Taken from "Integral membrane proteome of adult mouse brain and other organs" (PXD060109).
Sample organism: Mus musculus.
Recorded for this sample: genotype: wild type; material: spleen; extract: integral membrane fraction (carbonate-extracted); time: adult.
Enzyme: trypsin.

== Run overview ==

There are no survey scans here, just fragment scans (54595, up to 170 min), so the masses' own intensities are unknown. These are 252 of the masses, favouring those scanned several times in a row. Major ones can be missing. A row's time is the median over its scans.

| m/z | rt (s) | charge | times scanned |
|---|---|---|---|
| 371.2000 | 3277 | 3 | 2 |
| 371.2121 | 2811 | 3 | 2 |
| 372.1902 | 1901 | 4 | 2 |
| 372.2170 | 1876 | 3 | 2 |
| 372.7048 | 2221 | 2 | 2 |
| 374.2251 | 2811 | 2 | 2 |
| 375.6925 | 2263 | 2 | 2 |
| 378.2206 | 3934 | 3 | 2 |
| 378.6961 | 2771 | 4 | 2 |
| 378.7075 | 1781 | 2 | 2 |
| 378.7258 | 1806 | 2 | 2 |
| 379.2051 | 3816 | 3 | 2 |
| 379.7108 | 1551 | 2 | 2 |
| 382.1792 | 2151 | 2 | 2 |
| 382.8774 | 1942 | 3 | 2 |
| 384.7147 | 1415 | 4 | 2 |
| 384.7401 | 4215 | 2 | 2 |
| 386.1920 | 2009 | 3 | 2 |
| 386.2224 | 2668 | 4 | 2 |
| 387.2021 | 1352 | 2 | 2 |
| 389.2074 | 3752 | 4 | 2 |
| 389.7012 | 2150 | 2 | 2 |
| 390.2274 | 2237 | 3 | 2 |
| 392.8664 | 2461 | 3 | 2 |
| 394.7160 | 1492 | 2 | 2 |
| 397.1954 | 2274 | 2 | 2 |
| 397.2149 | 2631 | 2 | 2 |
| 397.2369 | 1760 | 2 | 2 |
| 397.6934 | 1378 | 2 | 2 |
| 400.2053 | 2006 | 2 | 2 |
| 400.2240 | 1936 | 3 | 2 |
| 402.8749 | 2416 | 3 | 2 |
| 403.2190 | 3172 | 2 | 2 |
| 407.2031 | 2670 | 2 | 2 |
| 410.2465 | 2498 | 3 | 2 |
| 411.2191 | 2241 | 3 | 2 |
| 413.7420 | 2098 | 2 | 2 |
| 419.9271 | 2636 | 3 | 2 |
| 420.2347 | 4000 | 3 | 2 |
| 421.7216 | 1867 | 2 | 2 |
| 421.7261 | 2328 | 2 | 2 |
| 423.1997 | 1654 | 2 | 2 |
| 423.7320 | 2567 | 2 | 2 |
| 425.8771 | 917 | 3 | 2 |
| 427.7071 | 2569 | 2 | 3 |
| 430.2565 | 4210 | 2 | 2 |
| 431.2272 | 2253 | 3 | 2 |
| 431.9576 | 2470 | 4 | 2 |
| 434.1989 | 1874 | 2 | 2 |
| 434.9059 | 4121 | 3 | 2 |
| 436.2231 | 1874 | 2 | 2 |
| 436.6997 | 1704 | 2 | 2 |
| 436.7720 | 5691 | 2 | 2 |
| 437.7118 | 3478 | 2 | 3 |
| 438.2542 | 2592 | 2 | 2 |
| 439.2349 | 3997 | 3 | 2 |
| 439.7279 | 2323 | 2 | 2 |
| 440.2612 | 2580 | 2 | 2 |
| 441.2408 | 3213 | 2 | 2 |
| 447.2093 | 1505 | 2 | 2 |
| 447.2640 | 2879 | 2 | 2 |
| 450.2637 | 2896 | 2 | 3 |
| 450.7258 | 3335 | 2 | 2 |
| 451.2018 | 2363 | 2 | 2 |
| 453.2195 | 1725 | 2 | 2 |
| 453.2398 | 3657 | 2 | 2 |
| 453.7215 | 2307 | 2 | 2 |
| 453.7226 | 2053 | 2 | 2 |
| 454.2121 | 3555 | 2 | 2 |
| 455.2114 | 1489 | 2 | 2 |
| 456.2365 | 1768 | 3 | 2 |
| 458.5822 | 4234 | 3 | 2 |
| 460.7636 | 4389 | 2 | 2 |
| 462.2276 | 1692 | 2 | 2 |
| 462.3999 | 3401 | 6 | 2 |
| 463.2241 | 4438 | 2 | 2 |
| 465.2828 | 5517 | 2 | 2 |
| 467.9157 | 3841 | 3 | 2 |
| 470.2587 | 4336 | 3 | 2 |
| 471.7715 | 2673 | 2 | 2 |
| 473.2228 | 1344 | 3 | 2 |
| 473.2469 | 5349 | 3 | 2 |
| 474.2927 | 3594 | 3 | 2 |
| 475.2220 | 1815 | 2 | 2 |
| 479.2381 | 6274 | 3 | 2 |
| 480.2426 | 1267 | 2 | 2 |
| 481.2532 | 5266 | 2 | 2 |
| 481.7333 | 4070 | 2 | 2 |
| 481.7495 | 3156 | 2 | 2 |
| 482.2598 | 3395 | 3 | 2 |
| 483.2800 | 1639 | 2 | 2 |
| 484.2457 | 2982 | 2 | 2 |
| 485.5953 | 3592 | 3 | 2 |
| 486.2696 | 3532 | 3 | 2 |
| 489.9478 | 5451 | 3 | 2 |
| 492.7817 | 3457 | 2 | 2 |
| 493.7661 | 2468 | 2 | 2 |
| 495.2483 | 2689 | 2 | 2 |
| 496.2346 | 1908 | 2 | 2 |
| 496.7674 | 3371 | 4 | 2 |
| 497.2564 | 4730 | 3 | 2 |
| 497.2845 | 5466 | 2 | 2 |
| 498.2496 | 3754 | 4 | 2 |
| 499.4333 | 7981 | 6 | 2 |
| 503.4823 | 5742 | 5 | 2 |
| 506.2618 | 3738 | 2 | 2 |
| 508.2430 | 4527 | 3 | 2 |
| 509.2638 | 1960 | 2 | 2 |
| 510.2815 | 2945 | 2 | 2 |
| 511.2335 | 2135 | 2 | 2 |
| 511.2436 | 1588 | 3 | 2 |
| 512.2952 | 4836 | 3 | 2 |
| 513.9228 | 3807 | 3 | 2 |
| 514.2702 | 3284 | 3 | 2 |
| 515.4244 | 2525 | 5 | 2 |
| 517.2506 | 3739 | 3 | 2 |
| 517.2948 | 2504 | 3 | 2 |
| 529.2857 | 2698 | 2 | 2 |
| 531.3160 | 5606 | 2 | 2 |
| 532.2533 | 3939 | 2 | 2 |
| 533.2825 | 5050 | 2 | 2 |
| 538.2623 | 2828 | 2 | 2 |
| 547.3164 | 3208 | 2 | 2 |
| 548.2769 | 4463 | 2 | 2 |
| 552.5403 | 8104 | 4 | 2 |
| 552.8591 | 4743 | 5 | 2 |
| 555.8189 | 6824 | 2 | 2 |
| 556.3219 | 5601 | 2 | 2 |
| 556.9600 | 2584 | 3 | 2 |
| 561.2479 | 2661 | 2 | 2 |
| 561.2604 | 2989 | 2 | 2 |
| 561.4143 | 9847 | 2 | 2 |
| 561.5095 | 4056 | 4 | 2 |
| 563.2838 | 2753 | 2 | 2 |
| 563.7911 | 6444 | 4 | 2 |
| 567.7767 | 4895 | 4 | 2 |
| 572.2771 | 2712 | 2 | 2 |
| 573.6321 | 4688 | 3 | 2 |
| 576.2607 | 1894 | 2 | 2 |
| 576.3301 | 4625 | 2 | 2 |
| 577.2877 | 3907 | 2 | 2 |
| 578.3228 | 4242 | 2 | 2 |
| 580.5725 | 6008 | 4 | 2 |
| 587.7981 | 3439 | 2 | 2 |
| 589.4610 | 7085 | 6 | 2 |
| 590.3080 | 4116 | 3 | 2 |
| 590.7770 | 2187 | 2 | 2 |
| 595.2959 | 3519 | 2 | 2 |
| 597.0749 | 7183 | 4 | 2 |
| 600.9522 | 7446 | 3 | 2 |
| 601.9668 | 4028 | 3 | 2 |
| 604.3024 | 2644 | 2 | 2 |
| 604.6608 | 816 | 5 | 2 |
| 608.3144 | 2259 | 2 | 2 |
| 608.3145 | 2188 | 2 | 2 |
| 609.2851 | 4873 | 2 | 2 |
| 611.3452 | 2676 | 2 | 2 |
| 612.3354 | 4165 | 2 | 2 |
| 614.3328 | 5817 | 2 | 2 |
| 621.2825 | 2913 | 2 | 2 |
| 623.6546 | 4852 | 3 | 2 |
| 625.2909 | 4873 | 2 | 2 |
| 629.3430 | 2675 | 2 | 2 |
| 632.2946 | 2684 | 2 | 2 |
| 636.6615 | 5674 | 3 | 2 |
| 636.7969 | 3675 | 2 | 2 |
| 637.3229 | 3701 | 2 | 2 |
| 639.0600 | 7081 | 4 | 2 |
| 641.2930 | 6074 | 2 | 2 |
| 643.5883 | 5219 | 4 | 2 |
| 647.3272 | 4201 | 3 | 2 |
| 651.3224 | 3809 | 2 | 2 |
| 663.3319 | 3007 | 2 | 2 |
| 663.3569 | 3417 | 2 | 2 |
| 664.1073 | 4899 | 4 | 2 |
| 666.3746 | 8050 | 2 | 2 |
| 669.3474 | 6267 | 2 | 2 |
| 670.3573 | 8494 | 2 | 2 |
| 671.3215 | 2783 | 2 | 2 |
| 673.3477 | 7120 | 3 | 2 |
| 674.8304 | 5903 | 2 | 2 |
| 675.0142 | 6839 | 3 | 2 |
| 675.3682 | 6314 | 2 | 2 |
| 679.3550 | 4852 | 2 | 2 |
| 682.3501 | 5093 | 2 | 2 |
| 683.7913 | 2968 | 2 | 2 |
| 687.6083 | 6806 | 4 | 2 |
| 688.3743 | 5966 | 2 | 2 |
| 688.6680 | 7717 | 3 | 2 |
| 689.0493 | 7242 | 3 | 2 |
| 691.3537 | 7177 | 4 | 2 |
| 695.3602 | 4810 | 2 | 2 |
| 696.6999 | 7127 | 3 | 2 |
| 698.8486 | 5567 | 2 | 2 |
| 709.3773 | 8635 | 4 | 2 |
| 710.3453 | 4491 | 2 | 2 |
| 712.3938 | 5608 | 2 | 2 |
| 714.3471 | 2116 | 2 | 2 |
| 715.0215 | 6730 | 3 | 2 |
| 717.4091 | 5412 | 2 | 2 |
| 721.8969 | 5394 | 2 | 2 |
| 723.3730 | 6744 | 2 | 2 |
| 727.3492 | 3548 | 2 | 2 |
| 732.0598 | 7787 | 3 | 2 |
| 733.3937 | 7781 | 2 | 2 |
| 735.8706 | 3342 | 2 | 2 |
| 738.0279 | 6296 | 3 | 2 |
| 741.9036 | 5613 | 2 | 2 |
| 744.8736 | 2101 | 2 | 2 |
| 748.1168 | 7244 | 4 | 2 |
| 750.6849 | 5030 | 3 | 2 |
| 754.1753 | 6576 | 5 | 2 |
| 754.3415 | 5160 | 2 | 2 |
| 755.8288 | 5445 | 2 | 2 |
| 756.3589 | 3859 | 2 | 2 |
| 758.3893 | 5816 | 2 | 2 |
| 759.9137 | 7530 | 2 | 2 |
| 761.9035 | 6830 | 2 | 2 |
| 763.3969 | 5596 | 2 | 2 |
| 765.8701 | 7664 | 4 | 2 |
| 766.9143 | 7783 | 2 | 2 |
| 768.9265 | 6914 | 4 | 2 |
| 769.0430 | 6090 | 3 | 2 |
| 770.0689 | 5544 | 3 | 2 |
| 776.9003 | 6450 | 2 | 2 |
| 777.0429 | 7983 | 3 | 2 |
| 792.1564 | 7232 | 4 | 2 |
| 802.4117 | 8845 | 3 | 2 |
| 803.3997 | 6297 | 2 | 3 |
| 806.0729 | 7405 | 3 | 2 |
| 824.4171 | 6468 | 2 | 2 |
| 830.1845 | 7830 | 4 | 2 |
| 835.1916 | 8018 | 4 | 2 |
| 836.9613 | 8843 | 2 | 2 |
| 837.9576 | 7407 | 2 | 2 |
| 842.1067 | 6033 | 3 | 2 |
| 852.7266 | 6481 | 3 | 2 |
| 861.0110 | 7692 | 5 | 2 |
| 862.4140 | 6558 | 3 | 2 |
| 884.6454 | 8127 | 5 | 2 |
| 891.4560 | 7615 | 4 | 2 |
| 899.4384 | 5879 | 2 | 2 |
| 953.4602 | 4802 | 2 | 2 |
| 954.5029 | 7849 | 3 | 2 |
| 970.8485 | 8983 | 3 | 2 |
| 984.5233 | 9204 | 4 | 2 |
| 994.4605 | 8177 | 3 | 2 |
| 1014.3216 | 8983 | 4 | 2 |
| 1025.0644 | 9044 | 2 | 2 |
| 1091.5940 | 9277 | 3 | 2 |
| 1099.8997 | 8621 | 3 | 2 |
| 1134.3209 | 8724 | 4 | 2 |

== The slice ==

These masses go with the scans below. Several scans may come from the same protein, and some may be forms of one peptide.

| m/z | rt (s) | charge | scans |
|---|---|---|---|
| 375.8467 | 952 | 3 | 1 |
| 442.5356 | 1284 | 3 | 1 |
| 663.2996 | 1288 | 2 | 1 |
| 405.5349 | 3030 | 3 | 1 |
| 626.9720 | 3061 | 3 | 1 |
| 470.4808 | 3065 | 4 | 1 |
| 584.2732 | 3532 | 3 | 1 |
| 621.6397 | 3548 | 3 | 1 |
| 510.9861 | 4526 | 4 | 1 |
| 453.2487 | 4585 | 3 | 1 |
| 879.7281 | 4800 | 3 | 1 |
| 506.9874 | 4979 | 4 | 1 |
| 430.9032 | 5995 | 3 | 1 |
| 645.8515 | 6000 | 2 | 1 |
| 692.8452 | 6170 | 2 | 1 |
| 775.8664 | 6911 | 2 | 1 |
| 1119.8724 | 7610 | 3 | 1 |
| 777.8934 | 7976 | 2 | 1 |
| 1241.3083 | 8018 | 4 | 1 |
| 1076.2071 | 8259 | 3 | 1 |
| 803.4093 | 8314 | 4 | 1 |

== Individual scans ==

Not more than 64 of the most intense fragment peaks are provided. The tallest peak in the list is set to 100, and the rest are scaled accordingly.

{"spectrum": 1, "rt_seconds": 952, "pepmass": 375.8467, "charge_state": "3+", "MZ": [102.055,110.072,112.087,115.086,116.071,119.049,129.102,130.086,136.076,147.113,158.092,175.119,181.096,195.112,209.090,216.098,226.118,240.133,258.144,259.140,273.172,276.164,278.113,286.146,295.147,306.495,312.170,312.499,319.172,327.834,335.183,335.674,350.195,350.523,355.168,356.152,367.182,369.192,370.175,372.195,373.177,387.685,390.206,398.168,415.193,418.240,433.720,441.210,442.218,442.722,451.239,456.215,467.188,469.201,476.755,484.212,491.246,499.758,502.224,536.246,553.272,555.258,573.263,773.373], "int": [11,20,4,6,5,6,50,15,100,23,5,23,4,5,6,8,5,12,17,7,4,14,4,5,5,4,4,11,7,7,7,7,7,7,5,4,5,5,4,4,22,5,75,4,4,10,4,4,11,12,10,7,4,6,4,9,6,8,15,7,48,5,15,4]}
Peak annotations: immonium R-NH3 = 112.087; immonium Y = 136.076; y_1-NH3 = 158.092; y_1 = 175.119; NT internal = 216.098; b_2-NH3 = 226.118; y_2-NH3 = 259.140; y_2 = 276.164; YN internal = 278.113; precursor-NH3³⁺ = 370.175; y_3-H2O = 372.195; y_3-NH3 = 373.177; y_3 = 390.206; b_4-NH3 = 398.168; b_4 = 415.193; b_5-H2O = 484.212; b_5 = 502.224; y_4-NH3 = 536.246; y_4 = 553.272; b_6-H2O = 555.258; b_6 = 573.263
Proposed peptides:
- NKGDSAYNTR (0.98)
From: Integrin alpha-1 (Itga1, Q3V3R4)

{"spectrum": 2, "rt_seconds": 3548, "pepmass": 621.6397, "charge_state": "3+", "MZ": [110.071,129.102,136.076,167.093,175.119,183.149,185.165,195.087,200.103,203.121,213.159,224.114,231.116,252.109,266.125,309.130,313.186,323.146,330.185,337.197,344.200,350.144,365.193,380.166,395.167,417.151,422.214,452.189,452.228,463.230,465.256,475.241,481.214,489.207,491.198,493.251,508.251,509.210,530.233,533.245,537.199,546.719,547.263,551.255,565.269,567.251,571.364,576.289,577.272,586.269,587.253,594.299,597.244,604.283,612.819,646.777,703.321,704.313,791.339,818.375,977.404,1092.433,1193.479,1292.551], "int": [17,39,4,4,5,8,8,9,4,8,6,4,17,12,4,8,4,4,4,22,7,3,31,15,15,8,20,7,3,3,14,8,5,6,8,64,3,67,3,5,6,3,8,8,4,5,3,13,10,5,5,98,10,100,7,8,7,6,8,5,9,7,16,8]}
Peak annotations: immonium H = 110.071; immonium Y = 136.076; y_1 = 175.119; y_3 = 452.228; y_8²⁺ = 489.207; y_9²⁺ = 546.719; y_4 = 567.251; b_5 = 571.364; y_10²⁺ = 597.244; y_11²⁺ = 646.777; y_12²⁺ = 703.321; y_5 = 704.313; y_6 = 791.339; y_14²⁺ = 818.375; y_8 = 977.404; y_9 = 1092.433; y_10 = 1193.479; y_11 = 1292.551
Proposed peptides:
- KVMVIVTDGESHDNYR (0.99)
From: Integrin alpha-1 (Itga1, Q3V3R4)

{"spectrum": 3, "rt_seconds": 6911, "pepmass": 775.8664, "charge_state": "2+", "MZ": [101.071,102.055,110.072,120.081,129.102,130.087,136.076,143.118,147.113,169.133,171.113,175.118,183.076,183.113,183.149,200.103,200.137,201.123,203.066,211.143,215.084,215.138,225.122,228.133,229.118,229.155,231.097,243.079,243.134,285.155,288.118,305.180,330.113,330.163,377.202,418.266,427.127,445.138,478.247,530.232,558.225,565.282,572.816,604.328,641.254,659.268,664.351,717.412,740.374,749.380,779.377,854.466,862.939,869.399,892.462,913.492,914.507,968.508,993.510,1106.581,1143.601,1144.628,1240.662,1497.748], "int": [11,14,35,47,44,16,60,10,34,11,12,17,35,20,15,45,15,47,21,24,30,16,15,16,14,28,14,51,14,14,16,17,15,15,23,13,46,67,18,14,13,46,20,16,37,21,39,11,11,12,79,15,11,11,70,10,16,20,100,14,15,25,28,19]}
Peak annotations: immonium E = 102.055; y_1-H2O = 129.102; y_1-NH3 = 130.087; y_1 = 147.113; DL-CO internal = 201.123; SD internal = 203.066; a_2 = 215.084; LT internal = 215.138; DL internal = 229.118; TE internal = 231.097; b_2 = 243.079; b_3 = 330.113; y_3 = 377.202; b_4-H2O = 427.127; b_4 = 445.138; y_4 = 478.247; b_5 = 558.225; y_5 = 565.282; b_6-H2O = 641.254; b_6 = 659.268; y_6 = 664.351; y_7 = 779.377; y_8 = 892.462; y_9 = 993.510
Proposed peptides:
- C(pyrocam)VSDLTLDVSTTEK (0.75)
From: Integrin alpha-1 (Itga1, Q3V3R4), if the peptide is right

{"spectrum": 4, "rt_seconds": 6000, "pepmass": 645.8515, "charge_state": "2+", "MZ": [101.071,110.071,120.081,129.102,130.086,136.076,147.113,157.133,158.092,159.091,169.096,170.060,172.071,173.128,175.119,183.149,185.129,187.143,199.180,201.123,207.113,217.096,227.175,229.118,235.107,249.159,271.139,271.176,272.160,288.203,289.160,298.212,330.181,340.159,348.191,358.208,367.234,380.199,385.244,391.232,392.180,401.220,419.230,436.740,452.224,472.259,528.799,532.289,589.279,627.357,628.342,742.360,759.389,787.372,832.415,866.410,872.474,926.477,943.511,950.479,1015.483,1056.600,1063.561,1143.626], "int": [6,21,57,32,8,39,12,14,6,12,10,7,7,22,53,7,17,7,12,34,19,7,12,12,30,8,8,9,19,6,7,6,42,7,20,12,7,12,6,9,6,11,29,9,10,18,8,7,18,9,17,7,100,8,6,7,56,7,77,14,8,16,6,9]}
Peak annotations: immonium H = 110.071; immonium F = 120.081; immonium Y = 136.076; IA-CO internal = 157.133; y_1-NH3 = 158.092; SI-CO internal = 173.128; y_1 = 175.119; IA internal = 185.129; IL-CO internal = 199.180; SI internal = 201.123; a_2 = 207.113; b_2-H2O = 217.096; IL internal = 227.175; b_2 = 235.107; SIA internal = 272.160; y_2 = 289.160; IAI internal = 298.212; b_3-H2O = 330.181; b_3 = 348.191; y_6²⁺ = 380.199; SIAI internal = 385.244; a_4 = 391.232; b_4-H2O = 401.220; b_4 = 419.230; y_7²⁺ = 436.740; y_3 = 452.224; y_8²⁺ = 472.259; y_9²⁺ = 528.799; y_4 = 589.279; y_6-NH3 = 742.360; y_6 = 759.389; y_7 = 872.474; y_8-NH3 = 926.477; y_8 = 943.511; y_9 = 1056.600; y_10 = 1143.626
Proposed peptides:
- FSIAILGHYNR (0.99)
From: Integrin alpha-1 (Itga1, Q3V3R4)

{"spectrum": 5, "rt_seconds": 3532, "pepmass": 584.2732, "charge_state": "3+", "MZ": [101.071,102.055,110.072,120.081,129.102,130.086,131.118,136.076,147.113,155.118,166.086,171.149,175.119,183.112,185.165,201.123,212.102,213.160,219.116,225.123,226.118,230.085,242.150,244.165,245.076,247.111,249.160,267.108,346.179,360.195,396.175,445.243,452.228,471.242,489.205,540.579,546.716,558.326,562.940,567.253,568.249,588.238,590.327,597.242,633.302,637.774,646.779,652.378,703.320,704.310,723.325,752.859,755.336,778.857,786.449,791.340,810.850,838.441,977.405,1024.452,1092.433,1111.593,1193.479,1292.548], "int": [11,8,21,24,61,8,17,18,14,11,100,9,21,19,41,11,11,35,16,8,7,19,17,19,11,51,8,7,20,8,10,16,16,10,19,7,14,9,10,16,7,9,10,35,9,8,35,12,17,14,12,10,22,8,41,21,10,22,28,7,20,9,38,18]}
Against scan 2, this peptide measures about 112.10 Da lighter. The peaks in common include scan 2's y_8²⁺, y_9, y_9²⁺, y_10, y_10²⁺, y_11, y_11²⁺ and y_12²⁺.
Peak annotations: immonium E = 102.055; immonium H = 110.072; immonium Y = 136.076; y_1 = 175.119; b_2-CH4SO = 183.112; VI-CO internal = 185.165; VT internal = 201.123; VI internal = 213.160; a_2 = 219.116; b_2 = 247.111; b_3 = 346.179; M(ox)VI internal = 360.195; y_6²⁺ = 396.175; y_3 = 452.228; y_8²⁺ = 489.205; y_9²⁺ = 546.716; b_5 = 558.326; precursor-CH4SO³⁺ = 562.940; y_4 = 567.253; y_10-H2O²⁺ = 588.238; y_10²⁺ = 597.242; y_11-H2O²⁺ = 637.774; y_11²⁺ = 646.779; y_12²⁺ = 703.320; y_5 = 704.310; y_13²⁺ = 752.859; y_6 = 791.340; y_8 = 977.405; y_9 = 1092.433; y_10 = 1193.479; y_11 = 1292.548
Proposed peptides:
- VM(ox)VIVTDGESHDNYR (0.99)
From: Integrin alpha-1 (Itga1, Q3V3R4)
Another precursor seems to contribute: RAPVIDADKPVSSQLR [z=3] - y_5 = 590.327; b_6 = 652.378; y_7 = 786.449; b_8 = 838.441

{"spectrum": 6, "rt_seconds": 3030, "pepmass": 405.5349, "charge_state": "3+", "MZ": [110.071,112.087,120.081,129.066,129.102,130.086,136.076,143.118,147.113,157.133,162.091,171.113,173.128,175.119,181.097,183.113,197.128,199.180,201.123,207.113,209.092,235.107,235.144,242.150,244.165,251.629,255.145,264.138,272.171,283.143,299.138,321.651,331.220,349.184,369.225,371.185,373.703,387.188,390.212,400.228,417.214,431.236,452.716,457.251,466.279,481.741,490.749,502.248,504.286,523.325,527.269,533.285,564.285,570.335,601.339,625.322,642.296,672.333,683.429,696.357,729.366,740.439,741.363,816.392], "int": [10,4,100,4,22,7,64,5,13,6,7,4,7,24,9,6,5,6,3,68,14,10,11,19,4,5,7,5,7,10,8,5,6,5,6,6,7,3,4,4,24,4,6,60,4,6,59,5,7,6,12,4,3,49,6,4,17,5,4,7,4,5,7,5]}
Peak annotations: immonium R-NH3 = 112.087; immonium F = 120.081; y_1 = 175.119; a_2 = 207.113; b_2 = 235.107; y_2 = 331.220; y_6²⁺ = 373.703; y_7²⁺ = 417.214; y_8-H2O²⁺ = 481.741; y_8²⁺ = 490.749; y_9²⁺ = 564.285; y_6-NH3 = 729.366; y_7-NH3 = 816.392
Proposed peptides:
- SFFSGTQERR (0.99)
From: Integrin alpha-1 (Itga1, Q3V3R4)
Another precursor seems to contribute: AGLLGQPR [z=2] - b_2 = 129.066; b_3 = 242.150; y_2 = 272.171; y_3 = 400.228; y_4 = 457.251; y_5 = 570.335; y_7 = 740.439

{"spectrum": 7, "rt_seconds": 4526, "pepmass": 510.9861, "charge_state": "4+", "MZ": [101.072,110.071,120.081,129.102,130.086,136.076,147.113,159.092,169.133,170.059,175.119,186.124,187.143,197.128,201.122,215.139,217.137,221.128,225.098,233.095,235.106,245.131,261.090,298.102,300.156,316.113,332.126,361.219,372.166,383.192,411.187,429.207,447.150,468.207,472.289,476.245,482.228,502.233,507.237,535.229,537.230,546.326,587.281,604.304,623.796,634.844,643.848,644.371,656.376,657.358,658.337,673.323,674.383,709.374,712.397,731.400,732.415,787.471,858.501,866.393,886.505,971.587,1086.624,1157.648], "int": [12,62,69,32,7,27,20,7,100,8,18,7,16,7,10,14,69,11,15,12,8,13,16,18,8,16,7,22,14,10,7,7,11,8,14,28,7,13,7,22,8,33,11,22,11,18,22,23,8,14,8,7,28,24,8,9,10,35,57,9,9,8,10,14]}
Peak annotations: immonium Q = 101.072; immonium H = 110.071; immonium F = 120.081; immonium Y = 136.076; y_1 = 175.119; b_2 = 225.098; y_3 = 361.219; b_3 = 372.166; y_4 = 476.245; y_8²⁺ = 502.233; a_4 = 507.237; b_4 = 535.229; y_5-NH3 = 587.281; y_5 = 604.304; y_10²⁺ = 623.796; y_7 = 866.393
Proposed peptides:
- HSFYM(ox)LDKHDFQDSVR (0.99)
From: Integrin alpha-1 (Itga1, Q3V3R4)
Another precursor seems to contribute: LMEADIAIQGDKVK [z=3] - y_1 = 147.113; b_2 = 245.131; y_5 = 546.326; b_6 = 673.323; y_6 = 674.383; y_7 = 787.471; y_8 = 858.501; y_9 = 971.587; y_11 = 1157.648

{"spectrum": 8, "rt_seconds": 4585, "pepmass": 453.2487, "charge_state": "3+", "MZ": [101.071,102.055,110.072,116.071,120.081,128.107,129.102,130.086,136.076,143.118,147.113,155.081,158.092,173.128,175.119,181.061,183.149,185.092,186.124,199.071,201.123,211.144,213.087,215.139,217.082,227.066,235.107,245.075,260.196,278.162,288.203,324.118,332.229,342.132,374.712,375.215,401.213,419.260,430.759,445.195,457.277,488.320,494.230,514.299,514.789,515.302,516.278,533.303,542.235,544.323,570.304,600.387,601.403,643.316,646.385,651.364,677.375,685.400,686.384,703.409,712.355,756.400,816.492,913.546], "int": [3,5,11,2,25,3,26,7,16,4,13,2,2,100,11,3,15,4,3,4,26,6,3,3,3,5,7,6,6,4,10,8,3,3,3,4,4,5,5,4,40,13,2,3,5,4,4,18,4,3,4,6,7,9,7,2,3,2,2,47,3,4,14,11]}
Peak annotations: immonium E = 102.055; y_1-H2O = 129.102; y_1-NH3 = 130.086; y_1 = 147.113; a_2 = 173.128; PL-CO internal = 183.149; DP-CO internal = 185.092; GK internal = 186.124; b_2 = 201.123; PL internal = 211.144; DP internal = 213.087; ED-CO internal = 217.082; ED-H2O internal = 227.066; ED internal = 245.075; EDP-H2O internal = 324.118; y_3 = 332.229; EDP internal = 342.132; y_4 = 419.260; b_4 = 445.195; y_9²⁺ = 457.277; y_10²⁺ = 514.789; y_5-NH3 = 516.278; y_5 = 533.303; y_11-H2O²⁺ = 570.304; y_6 = 646.385; y_7-H2O = 685.400; y_7-NH3 = 686.384; y_7 = 703.409; b_7 = 712.355; y_8 = 816.492; y_9 = 913.546
Proposed peptides:
- SLEDPLGINSGKK (0.99)
From: Integrin alpha-1 (Itga1, Q3V3R4)
Another precursor seems to contribute: ERTQQLITVLR [z=3] - y_1 = 175.119; y_2 = 288.203; y_4 = 488.320; y_5 = 601.403; b_5 = 643.316; b_6 = 756.400

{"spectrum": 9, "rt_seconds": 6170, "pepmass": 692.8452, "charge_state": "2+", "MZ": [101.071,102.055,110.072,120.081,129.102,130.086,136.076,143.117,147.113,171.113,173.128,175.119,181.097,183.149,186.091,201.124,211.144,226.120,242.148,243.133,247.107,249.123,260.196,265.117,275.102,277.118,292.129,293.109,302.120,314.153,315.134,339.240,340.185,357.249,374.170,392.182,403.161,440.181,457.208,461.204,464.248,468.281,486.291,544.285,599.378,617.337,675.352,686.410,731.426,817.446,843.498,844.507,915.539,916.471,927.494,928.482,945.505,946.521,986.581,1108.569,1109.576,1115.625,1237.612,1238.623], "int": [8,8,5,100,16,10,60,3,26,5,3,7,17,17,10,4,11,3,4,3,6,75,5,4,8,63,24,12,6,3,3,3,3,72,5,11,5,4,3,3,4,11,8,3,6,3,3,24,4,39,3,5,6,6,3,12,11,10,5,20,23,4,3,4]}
Peak annotations: immonium Q = 101.071; immonium E = 102.055; immonium F = 120.081; y_1-H2O = 129.102; y_1-NH3 = 130.086; immonium Y = 136.076; y_1 = 147.113; SL-CO internal = 173.128; PI-CO internal = 183.149; SL internal = 201.124; PI internal = 211.144; LE internal = 243.133; a_2 = 249.123; y_2 = 260.196; b_2 = 277.118; YQ internal = 292.129; y_3-H2O = 339.240; LEP internal = 340.185; y_3 = 357.249; b_3 = 440.181; MSLE internal = 461.204; y_8-H2O²⁺ = 464.248; y_4-H2O = 468.281; y_4 = 486.291; y_5 = 599.378; y_6 = 686.410; y_7 = 817.446; y_8-H2O = 927.494; y_8-NH3 = 928.482; y_8 = 945.505; y_9 = 1108.569; y_9 isotope = 1109.576; y_10 = 1237.612; y_10 isotope = 1238.623
Proposed peptides:
- FEYQMSLEPIK (0.99)
From: Integrin alpha-1 (Itga1, Q3V3R4)

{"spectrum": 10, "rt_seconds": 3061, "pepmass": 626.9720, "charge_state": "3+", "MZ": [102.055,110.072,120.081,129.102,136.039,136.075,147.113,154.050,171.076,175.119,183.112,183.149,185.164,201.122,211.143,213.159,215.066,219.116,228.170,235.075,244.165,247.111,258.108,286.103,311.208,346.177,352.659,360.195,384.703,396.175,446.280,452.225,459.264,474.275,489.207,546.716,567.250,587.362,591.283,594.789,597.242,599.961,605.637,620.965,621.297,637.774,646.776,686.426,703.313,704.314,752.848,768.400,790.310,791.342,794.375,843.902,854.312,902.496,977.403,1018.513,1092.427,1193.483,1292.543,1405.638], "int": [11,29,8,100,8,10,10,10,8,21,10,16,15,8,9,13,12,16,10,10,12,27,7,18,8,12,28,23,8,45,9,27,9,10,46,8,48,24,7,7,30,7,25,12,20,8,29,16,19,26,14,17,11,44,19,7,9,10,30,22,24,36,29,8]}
Against scan 2, the neutral mass is about 16.00 Da heavier. Recurring here: that scan's y_8²⁺, y_9, y_9²⁺, y_10, y_10²⁺, y_11, y_11²⁺ and y_12²⁺. Moved by the same mass: scan 2's b_5 to 587.362.
Peak annotations: immonium E = 102.055; immonium H = 110.072; immonium Y = 136.075; y_1 = 175.119; VT-H2O internal = 183.112; VI-CO internal = 185.164; VT internal = 201.122; b_2-NH3 = 211.143; VI internal = 213.159; VM(ox)-CO internal = 219.116; b_2 = 228.170; VM(ox) internal = 247.111; b_3-CH4SO = 311.208; VM(ox)V internal = 346.177; y_5²⁺ = 352.659; M(ox)VI internal = 360.195; y_6²⁺ = 396.175; a_4 = 446.280; y_3 = 452.225; VM(ox)VI internal = 459.264; b_4 = 474.275; y_8²⁺ = 489.207; y_9²⁺ = 546.716; y_4 = 567.250; b_5 = 587.362; y_10²⁺ = 597.242; precursor-CH4SO³⁺ = 605.637; precursor-H2O³⁺ = 620.965; precursor-NH3³⁺ = 621.297; y_11-H2O²⁺ = 637.774; y_11²⁺ = 646.776; b_6 = 686.426; y_12²⁺ = 703.313; y_5 = 704.314; y_13²⁺ = 752.848; y_6 = 791.342; b_15-H2O²⁺ = 843.902; b_8 = 902.496; y_8 = 977.403; y_9 = 1092.427; y_10 = 1193.483; y_11 = 1292.543; y_12 = 1405.638
Proposed peptides:
- KVM(ox)VIVTDGESHDNYR (0.99)
From: Integrin alpha-1 (Itga1, Q3V3R4)

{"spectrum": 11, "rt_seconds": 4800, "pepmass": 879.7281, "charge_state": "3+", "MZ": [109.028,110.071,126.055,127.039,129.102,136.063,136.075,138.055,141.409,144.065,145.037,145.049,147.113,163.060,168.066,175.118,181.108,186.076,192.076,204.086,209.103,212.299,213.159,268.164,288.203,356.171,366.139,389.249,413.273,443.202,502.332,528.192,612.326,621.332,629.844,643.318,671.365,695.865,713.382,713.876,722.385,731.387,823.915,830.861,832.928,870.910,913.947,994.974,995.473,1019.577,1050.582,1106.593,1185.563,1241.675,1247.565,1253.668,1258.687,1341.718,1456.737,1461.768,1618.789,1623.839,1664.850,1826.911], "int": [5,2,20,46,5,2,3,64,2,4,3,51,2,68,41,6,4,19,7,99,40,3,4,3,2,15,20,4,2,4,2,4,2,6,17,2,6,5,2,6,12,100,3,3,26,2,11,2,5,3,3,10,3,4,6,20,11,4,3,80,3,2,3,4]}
Peak annotations: immonium H = 110.071; ox HexNAc fragment = 138.055; ox HexNAc fragment = 144.065; ox HexNAc-2H2O = 168.066; y_1 = 175.118; a_2 = 181.108; ox HexNAc-H2O = 186.076; ox HexNAc = 204.086; b_2 = 209.103; y_2 = 288.203; b_3 = 356.171; ox HexHexNAc = 366.139; y_3 = 389.249; b_4 = 443.202; y_4 = 502.332; ox Hex2HexNAc = 528.192; Y0²⁺ = 629.844; b_6 = 643.318; Y1²⁺ = 731.387; Y2²⁺ = 832.928; Y3²⁺ = 913.947; Y4²⁺ = 994.974; Y4²⁺ isotope = 995.473; y_9 = 1050.582; Y0 = 1258.687; Y1 = 1461.768; Y2 = 1664.850; Y3 = 1826.911
Proposed peptides:
- AHFSSLN(HexNAc2Hex6)LTIR (0.90)
From: Integrin alpha-1 (Itga1, Q3V3R4)

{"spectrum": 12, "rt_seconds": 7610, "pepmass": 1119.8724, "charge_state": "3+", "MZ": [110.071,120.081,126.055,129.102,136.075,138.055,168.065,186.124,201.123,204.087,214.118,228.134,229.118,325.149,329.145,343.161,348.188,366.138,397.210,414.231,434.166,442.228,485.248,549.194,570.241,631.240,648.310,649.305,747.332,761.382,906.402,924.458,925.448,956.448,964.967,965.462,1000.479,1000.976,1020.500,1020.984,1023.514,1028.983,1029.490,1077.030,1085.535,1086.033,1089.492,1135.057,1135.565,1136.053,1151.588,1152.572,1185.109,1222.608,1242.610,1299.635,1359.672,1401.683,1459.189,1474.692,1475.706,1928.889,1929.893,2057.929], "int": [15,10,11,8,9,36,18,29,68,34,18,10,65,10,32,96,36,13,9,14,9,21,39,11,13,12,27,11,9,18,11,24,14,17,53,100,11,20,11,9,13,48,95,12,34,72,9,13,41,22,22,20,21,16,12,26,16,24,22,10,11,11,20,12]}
Peak annotations: immonium H = 110.071; immonium F = 120.081; y_1-H2O = 129.102; immonium Y = 136.075; y_2-H2O = 186.124; a_2 = 201.123; NV internal = 214.118; LN internal = 228.134; b_2 = 229.118; b_3-H2O = 325.149; NVD internal = 329.145; b_3 = 343.161; y_4 = 348.188; a_4 = 414.231; DGFN internal = 434.166; b_4 = 442.228; y_5 = 485.248; PLEDD internal = 570.241; y_6 = 648.310; y_7 = 761.382; y_8 = 924.458; y_18-NH3²⁺ = 956.448; y_18²⁺ = 964.967; y_18²⁺ isotope = 965.462; y_19²⁺ = 1000.479; y_19²⁺ isotope = 1000.976; y_9 = 1023.514; y_20²⁺ = 1028.983; y_20²⁺ isotope = 1029.490; y_21-NH3²⁺ = 1077.030; y_21²⁺ = 1085.535; y_21²⁺ isotope = 1086.033; b_10 = 1089.492; y_22²⁺ = 1135.057; y_11 = 1151.588; y_12 = 1222.608; y_13 = 1359.672; y_14 = 1474.692; y_14 isotope = 1475.706; y_18 = 1928.889; y_18 isotope = 1929.893
Proposed peptides:
- DLNVDGFNDVVIGAPLEDDHAGAVYIYHGSGK (0.99)
From: Integrin alpha-1 (Itga1, Q3V3R4)

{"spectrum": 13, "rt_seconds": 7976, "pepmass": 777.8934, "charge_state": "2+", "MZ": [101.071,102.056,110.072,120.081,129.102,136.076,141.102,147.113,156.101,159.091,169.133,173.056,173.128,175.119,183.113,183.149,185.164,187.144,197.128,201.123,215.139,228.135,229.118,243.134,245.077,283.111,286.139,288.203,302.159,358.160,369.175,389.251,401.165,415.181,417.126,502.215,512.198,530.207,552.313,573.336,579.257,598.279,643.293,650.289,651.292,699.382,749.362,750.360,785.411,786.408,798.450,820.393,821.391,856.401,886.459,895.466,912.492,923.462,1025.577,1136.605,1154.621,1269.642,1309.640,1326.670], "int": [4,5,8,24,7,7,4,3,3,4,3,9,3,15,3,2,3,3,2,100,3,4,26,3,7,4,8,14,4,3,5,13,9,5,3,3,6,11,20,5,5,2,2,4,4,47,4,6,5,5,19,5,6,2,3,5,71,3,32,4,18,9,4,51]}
Peak annotations: immonium E = 102.056; immonium F = 120.081; immonium Y = 136.076; GD internal = 173.056; y_1 = 175.119; TI-CO internal = 187.144; TI-H2O internal = 197.128; a_2 = 201.123; TI internal = 215.139; IN internal = 228.135; b_2 = 229.118; EI internal = 243.134; DE internal = 245.077; b_3 = 286.139; y_2 = 288.203; DEI internal = 358.160; y_3 = 389.251; b_4 = 401.165; IGDE internal = 415.181; a_5 = 502.215; b_5-H2O = 512.198; b_5 = 530.207; y_4 = 552.313; b_6 = 643.293; y_5 = 699.382; y_6 = 798.450; b_8 = 856.401; y_7-NH3 = 895.466; y_7 = 912.492; y_8 = 1025.577; y_9-H2O = 1136.605; y_9 = 1154.621; y_10 = 1269.642; y_11-NH3 = 1309.640; y_11 = 1326.670
Proposed peptides:
- DIGDEINVFYTIR (0.99)
From: Integrin alpha-1 (Itga1, Q3V3R4)

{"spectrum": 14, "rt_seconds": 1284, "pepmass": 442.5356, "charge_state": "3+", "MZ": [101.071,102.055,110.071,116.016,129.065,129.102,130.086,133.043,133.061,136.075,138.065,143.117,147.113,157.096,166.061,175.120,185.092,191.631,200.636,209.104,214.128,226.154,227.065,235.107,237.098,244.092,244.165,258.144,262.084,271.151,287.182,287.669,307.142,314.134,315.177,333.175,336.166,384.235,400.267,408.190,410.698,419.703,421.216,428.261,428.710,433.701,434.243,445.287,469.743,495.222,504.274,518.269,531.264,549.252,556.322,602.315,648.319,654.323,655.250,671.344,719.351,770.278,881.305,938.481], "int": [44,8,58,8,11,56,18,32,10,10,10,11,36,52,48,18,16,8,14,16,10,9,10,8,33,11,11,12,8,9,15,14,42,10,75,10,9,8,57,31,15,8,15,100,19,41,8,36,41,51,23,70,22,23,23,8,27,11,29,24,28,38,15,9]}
Peak annotations: immonium Q = 101.071; y_1-H2O = 129.102; y_1-NH3 = 130.086; immonium C(cam) = 133.043; y_1 = 147.113; b_2 = 214.128; a_3 = 287.182; y_2 = 307.142; b_3 = 315.177; a_4 = 400.267; y_3 = 408.190; b_4 = 428.261; y_4 = 495.222; b_5 = 556.322; b_6-NH3 = 654.323; y_5 = 655.250; b_6 = 671.344; y_6 = 770.278; y_7-NH3 = 881.305
Proposed peptides:
- RGTIQDC(cam)STC(cam)K (0.99)
From: Integrin alpha-1 (Itga1, Q3V3R4)

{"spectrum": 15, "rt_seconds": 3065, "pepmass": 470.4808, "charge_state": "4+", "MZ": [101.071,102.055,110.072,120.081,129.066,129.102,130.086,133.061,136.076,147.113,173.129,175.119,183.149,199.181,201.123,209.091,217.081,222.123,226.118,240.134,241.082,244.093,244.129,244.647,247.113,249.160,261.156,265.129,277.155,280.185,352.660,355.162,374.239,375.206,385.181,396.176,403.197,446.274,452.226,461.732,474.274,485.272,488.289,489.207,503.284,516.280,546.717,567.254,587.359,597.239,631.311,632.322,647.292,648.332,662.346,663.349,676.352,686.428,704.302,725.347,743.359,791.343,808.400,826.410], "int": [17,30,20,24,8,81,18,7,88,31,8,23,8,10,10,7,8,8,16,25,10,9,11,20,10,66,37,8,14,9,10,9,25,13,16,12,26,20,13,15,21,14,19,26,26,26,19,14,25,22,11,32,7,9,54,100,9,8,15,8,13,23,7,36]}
The same neutral mass as scan 10, in a different charge state and at about the same time. Shared peaks include scan 10's y_3, y_4, y_5²⁺, y_6, y_6²⁺, y_8²⁺, y_9²⁺ and y_10²⁺.
Peak annotations: immonium E = 102.055; immonium H = 110.072; immonium Y = 136.076; y_1 = 175.119; y_5²⁺ = 352.660; b_3 = 375.206; y_6²⁺ = 396.176; y_3 = 452.226; b_4 = 474.274; y_8²⁺ = 489.207; y_9²⁺ = 546.717; y_4 = 567.254; b_5 = 587.359; y_10²⁺ = 597.239; b_6 = 686.428; y_6 = 791.343
Proposed peptides:
- KVM(ox)VIVTDGESHDNYR (0.99)
From: Integrin alpha-1 (Itga1, Q3V3R4)

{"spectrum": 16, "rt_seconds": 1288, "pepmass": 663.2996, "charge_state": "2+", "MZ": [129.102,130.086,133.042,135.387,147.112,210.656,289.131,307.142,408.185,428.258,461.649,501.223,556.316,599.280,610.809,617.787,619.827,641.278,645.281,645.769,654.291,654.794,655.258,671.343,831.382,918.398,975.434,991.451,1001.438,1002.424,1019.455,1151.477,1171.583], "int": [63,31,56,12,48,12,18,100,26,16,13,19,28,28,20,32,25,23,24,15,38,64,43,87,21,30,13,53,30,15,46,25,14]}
The same neutral mass as scan 14, in a different charge state and at about the same time. The peaks in common include scan 14's b_4, b_5, b_6, y_1, y_2, y_3 and y_5.
Peak annotations: y_1-H2O = 129.102; y_1-NH3 = 130.086; immonium C(cam) = 133.042; y_1 = 147.112; y_2-H2O = 289.131; y_2 = 307.142; y_3 = 408.185; b_4 = 428.258; b_9-H2O²⁺ = 501.223; b_5 = 556.316; precursor-H2O²⁺ = 654.291; precursor-NH3²⁺ = 654.794; y_5 = 655.258; b_6 = 671.343; b_7 = 831.382; b_8 = 918.398; a_9 = 991.451; b_9-H2O = 1001.438; b_9-NH3 = 1002.424; b_9 = 1019.455; y_10-H2O = 1151.477
Proposed peptides:
- RGTIQDC(cam)STC(cam)K (0.99)
From: Integrin alpha-1 (Itga1, Q3V3R4)

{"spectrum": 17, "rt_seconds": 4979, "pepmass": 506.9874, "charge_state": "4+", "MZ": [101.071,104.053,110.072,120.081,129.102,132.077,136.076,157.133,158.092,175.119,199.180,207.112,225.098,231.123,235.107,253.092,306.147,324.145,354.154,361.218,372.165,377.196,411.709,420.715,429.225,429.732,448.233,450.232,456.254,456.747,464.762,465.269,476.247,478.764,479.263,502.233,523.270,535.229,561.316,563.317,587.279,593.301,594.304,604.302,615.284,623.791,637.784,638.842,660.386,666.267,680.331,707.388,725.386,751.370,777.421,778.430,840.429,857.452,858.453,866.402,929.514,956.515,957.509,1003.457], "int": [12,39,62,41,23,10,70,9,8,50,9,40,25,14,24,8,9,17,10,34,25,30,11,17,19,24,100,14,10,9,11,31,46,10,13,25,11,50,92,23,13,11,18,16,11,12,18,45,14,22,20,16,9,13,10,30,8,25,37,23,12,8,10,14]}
Compared with scan 7, this peptide measures about 15.99 Da lighter. Recurring here: that scan's b_4, y_1, y_3, y_4, y_5, y_7, y_8²⁺ and y_10²⁺.
Peak annotations: immonium Q = 101.071; immonium M = 104.053; immonium H = 110.072; immonium F = 120.081; immonium Y = 136.076; y_1-NH3 = 158.092; y_1 = 175.119; SF-CO internal = 207.112; b_2 = 225.098; SF internal = 235.107; HD internal = 253.092; b_3-H2O = 354.154; y_3 = 361.218; b_3 = 372.165; y_4 = 476.247; y_8²⁺ = 502.233; b_4 = 535.229; y_5-NH3 = 587.279; y_5 = 604.302; y_10-NH3²⁺ = 615.284; y_10²⁺ = 623.791; b_10²⁺ = 637.784; b_5 = 666.267; y_11²⁺ = 680.331; y_6 = 751.370; y_7 = 866.402; y_8 = 1003.457
Proposed peptides:
- HSFYMLDKHDFQDSVR (0.99)
From: Integrin alpha-1 (Itga1, Q3V3R4)

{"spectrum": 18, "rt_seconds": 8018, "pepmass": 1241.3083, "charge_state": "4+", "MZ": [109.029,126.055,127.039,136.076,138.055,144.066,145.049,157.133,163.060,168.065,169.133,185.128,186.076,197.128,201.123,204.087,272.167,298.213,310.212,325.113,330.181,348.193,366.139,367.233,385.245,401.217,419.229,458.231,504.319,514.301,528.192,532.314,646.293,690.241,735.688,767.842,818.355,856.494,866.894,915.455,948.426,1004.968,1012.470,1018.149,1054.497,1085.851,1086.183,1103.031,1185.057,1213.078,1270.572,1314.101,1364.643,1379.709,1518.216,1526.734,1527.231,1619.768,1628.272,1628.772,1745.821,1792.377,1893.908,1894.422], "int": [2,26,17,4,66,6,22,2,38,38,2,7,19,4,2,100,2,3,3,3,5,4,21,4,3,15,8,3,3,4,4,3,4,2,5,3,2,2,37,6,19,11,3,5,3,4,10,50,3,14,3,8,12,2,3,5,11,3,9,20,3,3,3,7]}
Peak annotations: immonium Y = 136.076; ox HexNAc fragment = 138.055; ox HexNAc fragment = 144.066; a_2 = 157.133; ox HexNAc-2H2O = 168.065; PV-CO internal = 169.133; b_2 = 185.128; ox HexNAc-H2O = 186.076; PV internal = 197.128; IS internal = 201.123; ox HexNAc = 204.087; y_2 = 272.167; b_3 = 298.213; PVL internal = 310.212; ISF-H2O internal = 330.181; ISF internal = 348.193; ox HexHexNAc = 366.139; b_4-H2O = 367.233; b_4 = 385.245; y_6²⁺ = 401.217; AISF internal = 419.229; y_7²⁺ = 458.231; a_5 = 504.319; b_5-H2O = 514.301; ox Hex2HexNAc = 528.192; b_5 = 532.314; y_11²⁺ = 646.293; y_19³⁺ = 735.688; y_13²⁺ = 767.842; y_14²⁺ = 818.355; b_8 = 856.494; y_15²⁺ = 866.894; y_7 = 915.455; y_16²⁺ = 948.426; y_17²⁺ = 1004.968; y_8-H2O = 1012.470; y_27³⁺ = 1018.149; y_18²⁺ = 1054.497; y_19²⁺ = 1103.031; y_21²⁺ = 1213.078; y_22²⁺ = 1270.572; y_23²⁺ = 1314.101; y_24²⁺ = 1364.643; y_27-NH3²⁺ = 1518.216; y_27²⁺ = 1526.734; y_27²⁺ isotope = 1527.231; Y0²⁺ = 1792.377; Y1²⁺ = 1893.908; Y1²⁺ isotope = 1894.422
Proposed peptides:
- LAISFPN(HexNAc2Hex6)LTSDGYPVLYPTGWSSSDNVNC(cam)RPR (0.90)
From: Integrin alpha-1 (Itga1, Q3V3R4)

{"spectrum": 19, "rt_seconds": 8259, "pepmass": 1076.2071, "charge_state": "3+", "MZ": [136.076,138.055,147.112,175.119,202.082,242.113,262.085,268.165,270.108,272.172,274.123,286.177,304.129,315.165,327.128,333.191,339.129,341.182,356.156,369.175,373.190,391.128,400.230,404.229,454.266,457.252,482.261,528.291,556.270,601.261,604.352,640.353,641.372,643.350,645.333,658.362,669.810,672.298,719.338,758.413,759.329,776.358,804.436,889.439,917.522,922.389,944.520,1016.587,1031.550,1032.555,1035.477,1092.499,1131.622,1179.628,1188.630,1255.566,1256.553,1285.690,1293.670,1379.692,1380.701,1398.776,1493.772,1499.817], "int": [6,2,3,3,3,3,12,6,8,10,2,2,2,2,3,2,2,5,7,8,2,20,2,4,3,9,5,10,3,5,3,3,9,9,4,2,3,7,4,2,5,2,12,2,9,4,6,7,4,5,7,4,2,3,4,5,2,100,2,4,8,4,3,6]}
Peak annotations: immonium Y = 136.076; y_1 = 175.119; NS internal = 202.082; b_2 = 262.085; IPG internal = 268.165; PGD internal = 270.108; y_2 = 272.172; ATI internal = 286.177; TVN internal = 315.165; b_3-CH4SO = 327.128; PGDV internal = 369.175; b_3 = 391.128; y_3 = 400.230; y_4 = 457.252; PGDVL internal = 482.261; y_5 = 528.291; b_5 = 601.261; y_6 = 641.372; y_12²⁺ = 643.350; b_6 = 672.298; b_7 = 759.329; y_7 = 804.436; y_8 = 917.522; b_8 = 922.389; y_9 = 1016.587; b_9 = 1035.477; b_10 = 1092.499; y_10 = 1131.622; y_11 = 1188.630; b_11 = 1255.566; y_12 = 1285.690; y_13 = 1398.776; y_14 = 1499.817
Proposed peptides:
- M(ox)NEPLASYLGYTVNSATIPGDVLYIAGQPR (0.99)
From: Integrin alpha-1 (Itga1, Q3V3R4)

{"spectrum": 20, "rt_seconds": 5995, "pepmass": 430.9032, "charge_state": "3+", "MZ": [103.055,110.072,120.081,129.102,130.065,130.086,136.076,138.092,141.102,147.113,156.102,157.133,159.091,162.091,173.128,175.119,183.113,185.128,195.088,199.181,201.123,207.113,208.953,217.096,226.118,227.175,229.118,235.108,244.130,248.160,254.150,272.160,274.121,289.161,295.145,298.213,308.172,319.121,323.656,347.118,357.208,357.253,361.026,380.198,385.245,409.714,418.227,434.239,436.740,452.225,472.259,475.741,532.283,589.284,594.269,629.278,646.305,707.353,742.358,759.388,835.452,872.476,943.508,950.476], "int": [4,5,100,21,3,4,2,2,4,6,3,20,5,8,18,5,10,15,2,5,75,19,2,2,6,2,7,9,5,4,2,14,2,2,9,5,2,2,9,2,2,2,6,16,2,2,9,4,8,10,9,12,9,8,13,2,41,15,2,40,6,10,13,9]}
Same neutral mass as scan 4, in a different charge state and at about the same time. Shared peaks include scan 4's y_3, y_4, y_6, y_6²⁺, y_7, y_7²⁺, y_8 and y_8²⁺.
Peak annotations: immonium H = 110.072; immonium F = 120.081; immonium Y = 136.076; IA-CO internal = 157.133; SI-CO internal = 173.128; y_1 = 175.119; SI-H2O internal = 183.113; IA internal = 185.128; GH internal = 195.088; IL-CO internal = 199.181; SI internal = 201.123; a_2 = 207.113; b_2-H2O = 217.096; IL internal = 227.175; b_2 = 235.108; SIA-H2O internal = 254.150; SIA internal = 272.160; y_2 = 289.161; y_4²⁺ = 295.145; IAI internal = 298.213; LGH internal = 308.172; y_5²⁺ = 323.656; y_6²⁺ = 380.198; SIAI internal = 385.245; y_7²⁺ = 436.740; y_3 = 452.225; y_8²⁺ = 472.259; y_4 = 589.284; y_5-NH3 = 629.278; y_5 = 646.305; y_6-NH3 = 742.358; y_6 = 759.388; y_7 = 872.476; y_8 = 943.508
Proposed peptides:
- FSIAILGHYNR (0.99)
From: Integrin alpha-1 (Itga1, Q3V3R4)
Another precursor seems to contribute: DLIDKIC(cam)WTK [z=3] - y_1 = 147.113; b_2 = 229.118; y_2 = 248.160; y_3 = 434.239; y_4 = 594.269; y_5 = 707.353; y_6 = 835.452; y_7 = 950.476

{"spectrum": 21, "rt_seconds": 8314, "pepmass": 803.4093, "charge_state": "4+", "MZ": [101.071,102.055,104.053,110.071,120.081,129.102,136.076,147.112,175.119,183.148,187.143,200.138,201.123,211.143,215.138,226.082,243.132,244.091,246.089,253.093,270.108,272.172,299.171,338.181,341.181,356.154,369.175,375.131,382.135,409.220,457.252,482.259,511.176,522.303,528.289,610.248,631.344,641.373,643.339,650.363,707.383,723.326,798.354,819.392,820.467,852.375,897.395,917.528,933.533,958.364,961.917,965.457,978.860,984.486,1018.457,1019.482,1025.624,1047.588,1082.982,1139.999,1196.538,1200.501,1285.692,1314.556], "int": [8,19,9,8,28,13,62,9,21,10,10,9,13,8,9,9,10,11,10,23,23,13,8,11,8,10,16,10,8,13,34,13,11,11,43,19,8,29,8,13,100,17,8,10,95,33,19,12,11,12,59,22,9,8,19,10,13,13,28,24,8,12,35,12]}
Relative to scan 19, the neutral mass is about 15.99 Da lighter. Shared peaks include scan 19's y_1, y_2, y_4, y_5, y_6, y_8 and y_12. Moved by the same mass: scan 19's b_2 to 246.089, b_3 to 375.131, b_9 to 1019.482.
Peak annotations: immonium Q = 101.071; immonium E = 102.055; immonium M = 104.053; immonium Y = 136.076; y_1 = 175.119; b_2 = 246.089; PGD internal = 270.108; y_2 = 272.172; PGDV internal = 369.175; b_3 = 375.131; y_4 = 457.252; PGDVL internal = 482.259; y_5 = 528.289; y_6 = 641.373; y_8 = 917.528; b_9 = 1019.482; y_12 = 1285.692
Proposed peptides:
- MNEPLASYLGYTVNSATIPGDVLYIAGQPR (0.90)
From: Integrin alpha-1 (Itga1, Q3V3R4)

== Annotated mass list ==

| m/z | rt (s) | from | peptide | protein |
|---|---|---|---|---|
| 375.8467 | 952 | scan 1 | NKGDSAYNTR | Itga1 |
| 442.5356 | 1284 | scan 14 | RGTIQDC(cam)STC(cam)K | Itga1 |
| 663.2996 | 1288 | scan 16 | RGTIQDC(cam)STC(cam)K | Itga1 |
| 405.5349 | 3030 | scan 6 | SFFSGTQERR | Itga1 |
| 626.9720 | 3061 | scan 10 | KVM(ox)VIVTDGESHDNYR | Itga1 |
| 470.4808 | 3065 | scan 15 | KVM(ox)VIVTDGESHDNYR | Itga1 |
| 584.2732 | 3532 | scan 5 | VM(ox)VIVTDGESHDNYR | Itga1 |
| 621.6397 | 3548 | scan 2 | KVMVIVTDGESHDNYR | Itga1 |
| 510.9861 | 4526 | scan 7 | HSFYM(ox)LDKHDFQDSVR | Itga1 |
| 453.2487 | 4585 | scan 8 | SLEDPLGINSGKK | Itga1 |
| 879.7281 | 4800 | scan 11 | AHFSSLN(HexNAc2Hex6)LTIR | Itga1 |
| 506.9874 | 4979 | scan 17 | HSFYMLDKHDFQDSVR | Itga1 |
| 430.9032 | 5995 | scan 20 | FSIAILGHYNR | Itga1 |
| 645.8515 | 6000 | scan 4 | FSIAILGHYNR | Itga1 |
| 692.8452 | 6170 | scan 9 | FEYQMSLEPIK | Itga1 |
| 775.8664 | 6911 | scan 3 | C(pyrocam)VSDLTLDVSTTEK (uncertain) | Itga1, if the peptide is right |
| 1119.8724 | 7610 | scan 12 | DLNVDGFNDVVIGAPLEDDHAGAVYIYHGSGK | Itga1 |
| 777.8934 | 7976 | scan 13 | DIGDEINVFYTIR | Itga1 |
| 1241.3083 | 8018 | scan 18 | LAISFPN(HexNAc2Hex6)LTSDGYPVLYPTGWSSSDNVNC(cam)RPR | Itga1 |
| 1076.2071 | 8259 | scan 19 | M(ox)NEPLASYLGYTVNSATIPGDVLYIAGQPR | Itga1 |
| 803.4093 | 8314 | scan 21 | MNEPLASYLGYTVNSATIPGDVLYIAGQPR | Itga1 |

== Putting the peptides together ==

- Scans 1, 2, 4, 5, 6, 7, 8, 9, 10, 11, 12, 13, 14, 15, 16, 17, 18, 19, 20 and 21: 14 peptides of Integrin alpha-1 (Itga1, Q3V3R4). These scans cover residues 274-289, 305-315, 428-457, 535-545, 579-610, 734-743, 758-773, 846-855, 977-989, 1001-1045, 1056-1066 and 1096-1106 of its 1179 residues. Scan 3 may belong here too.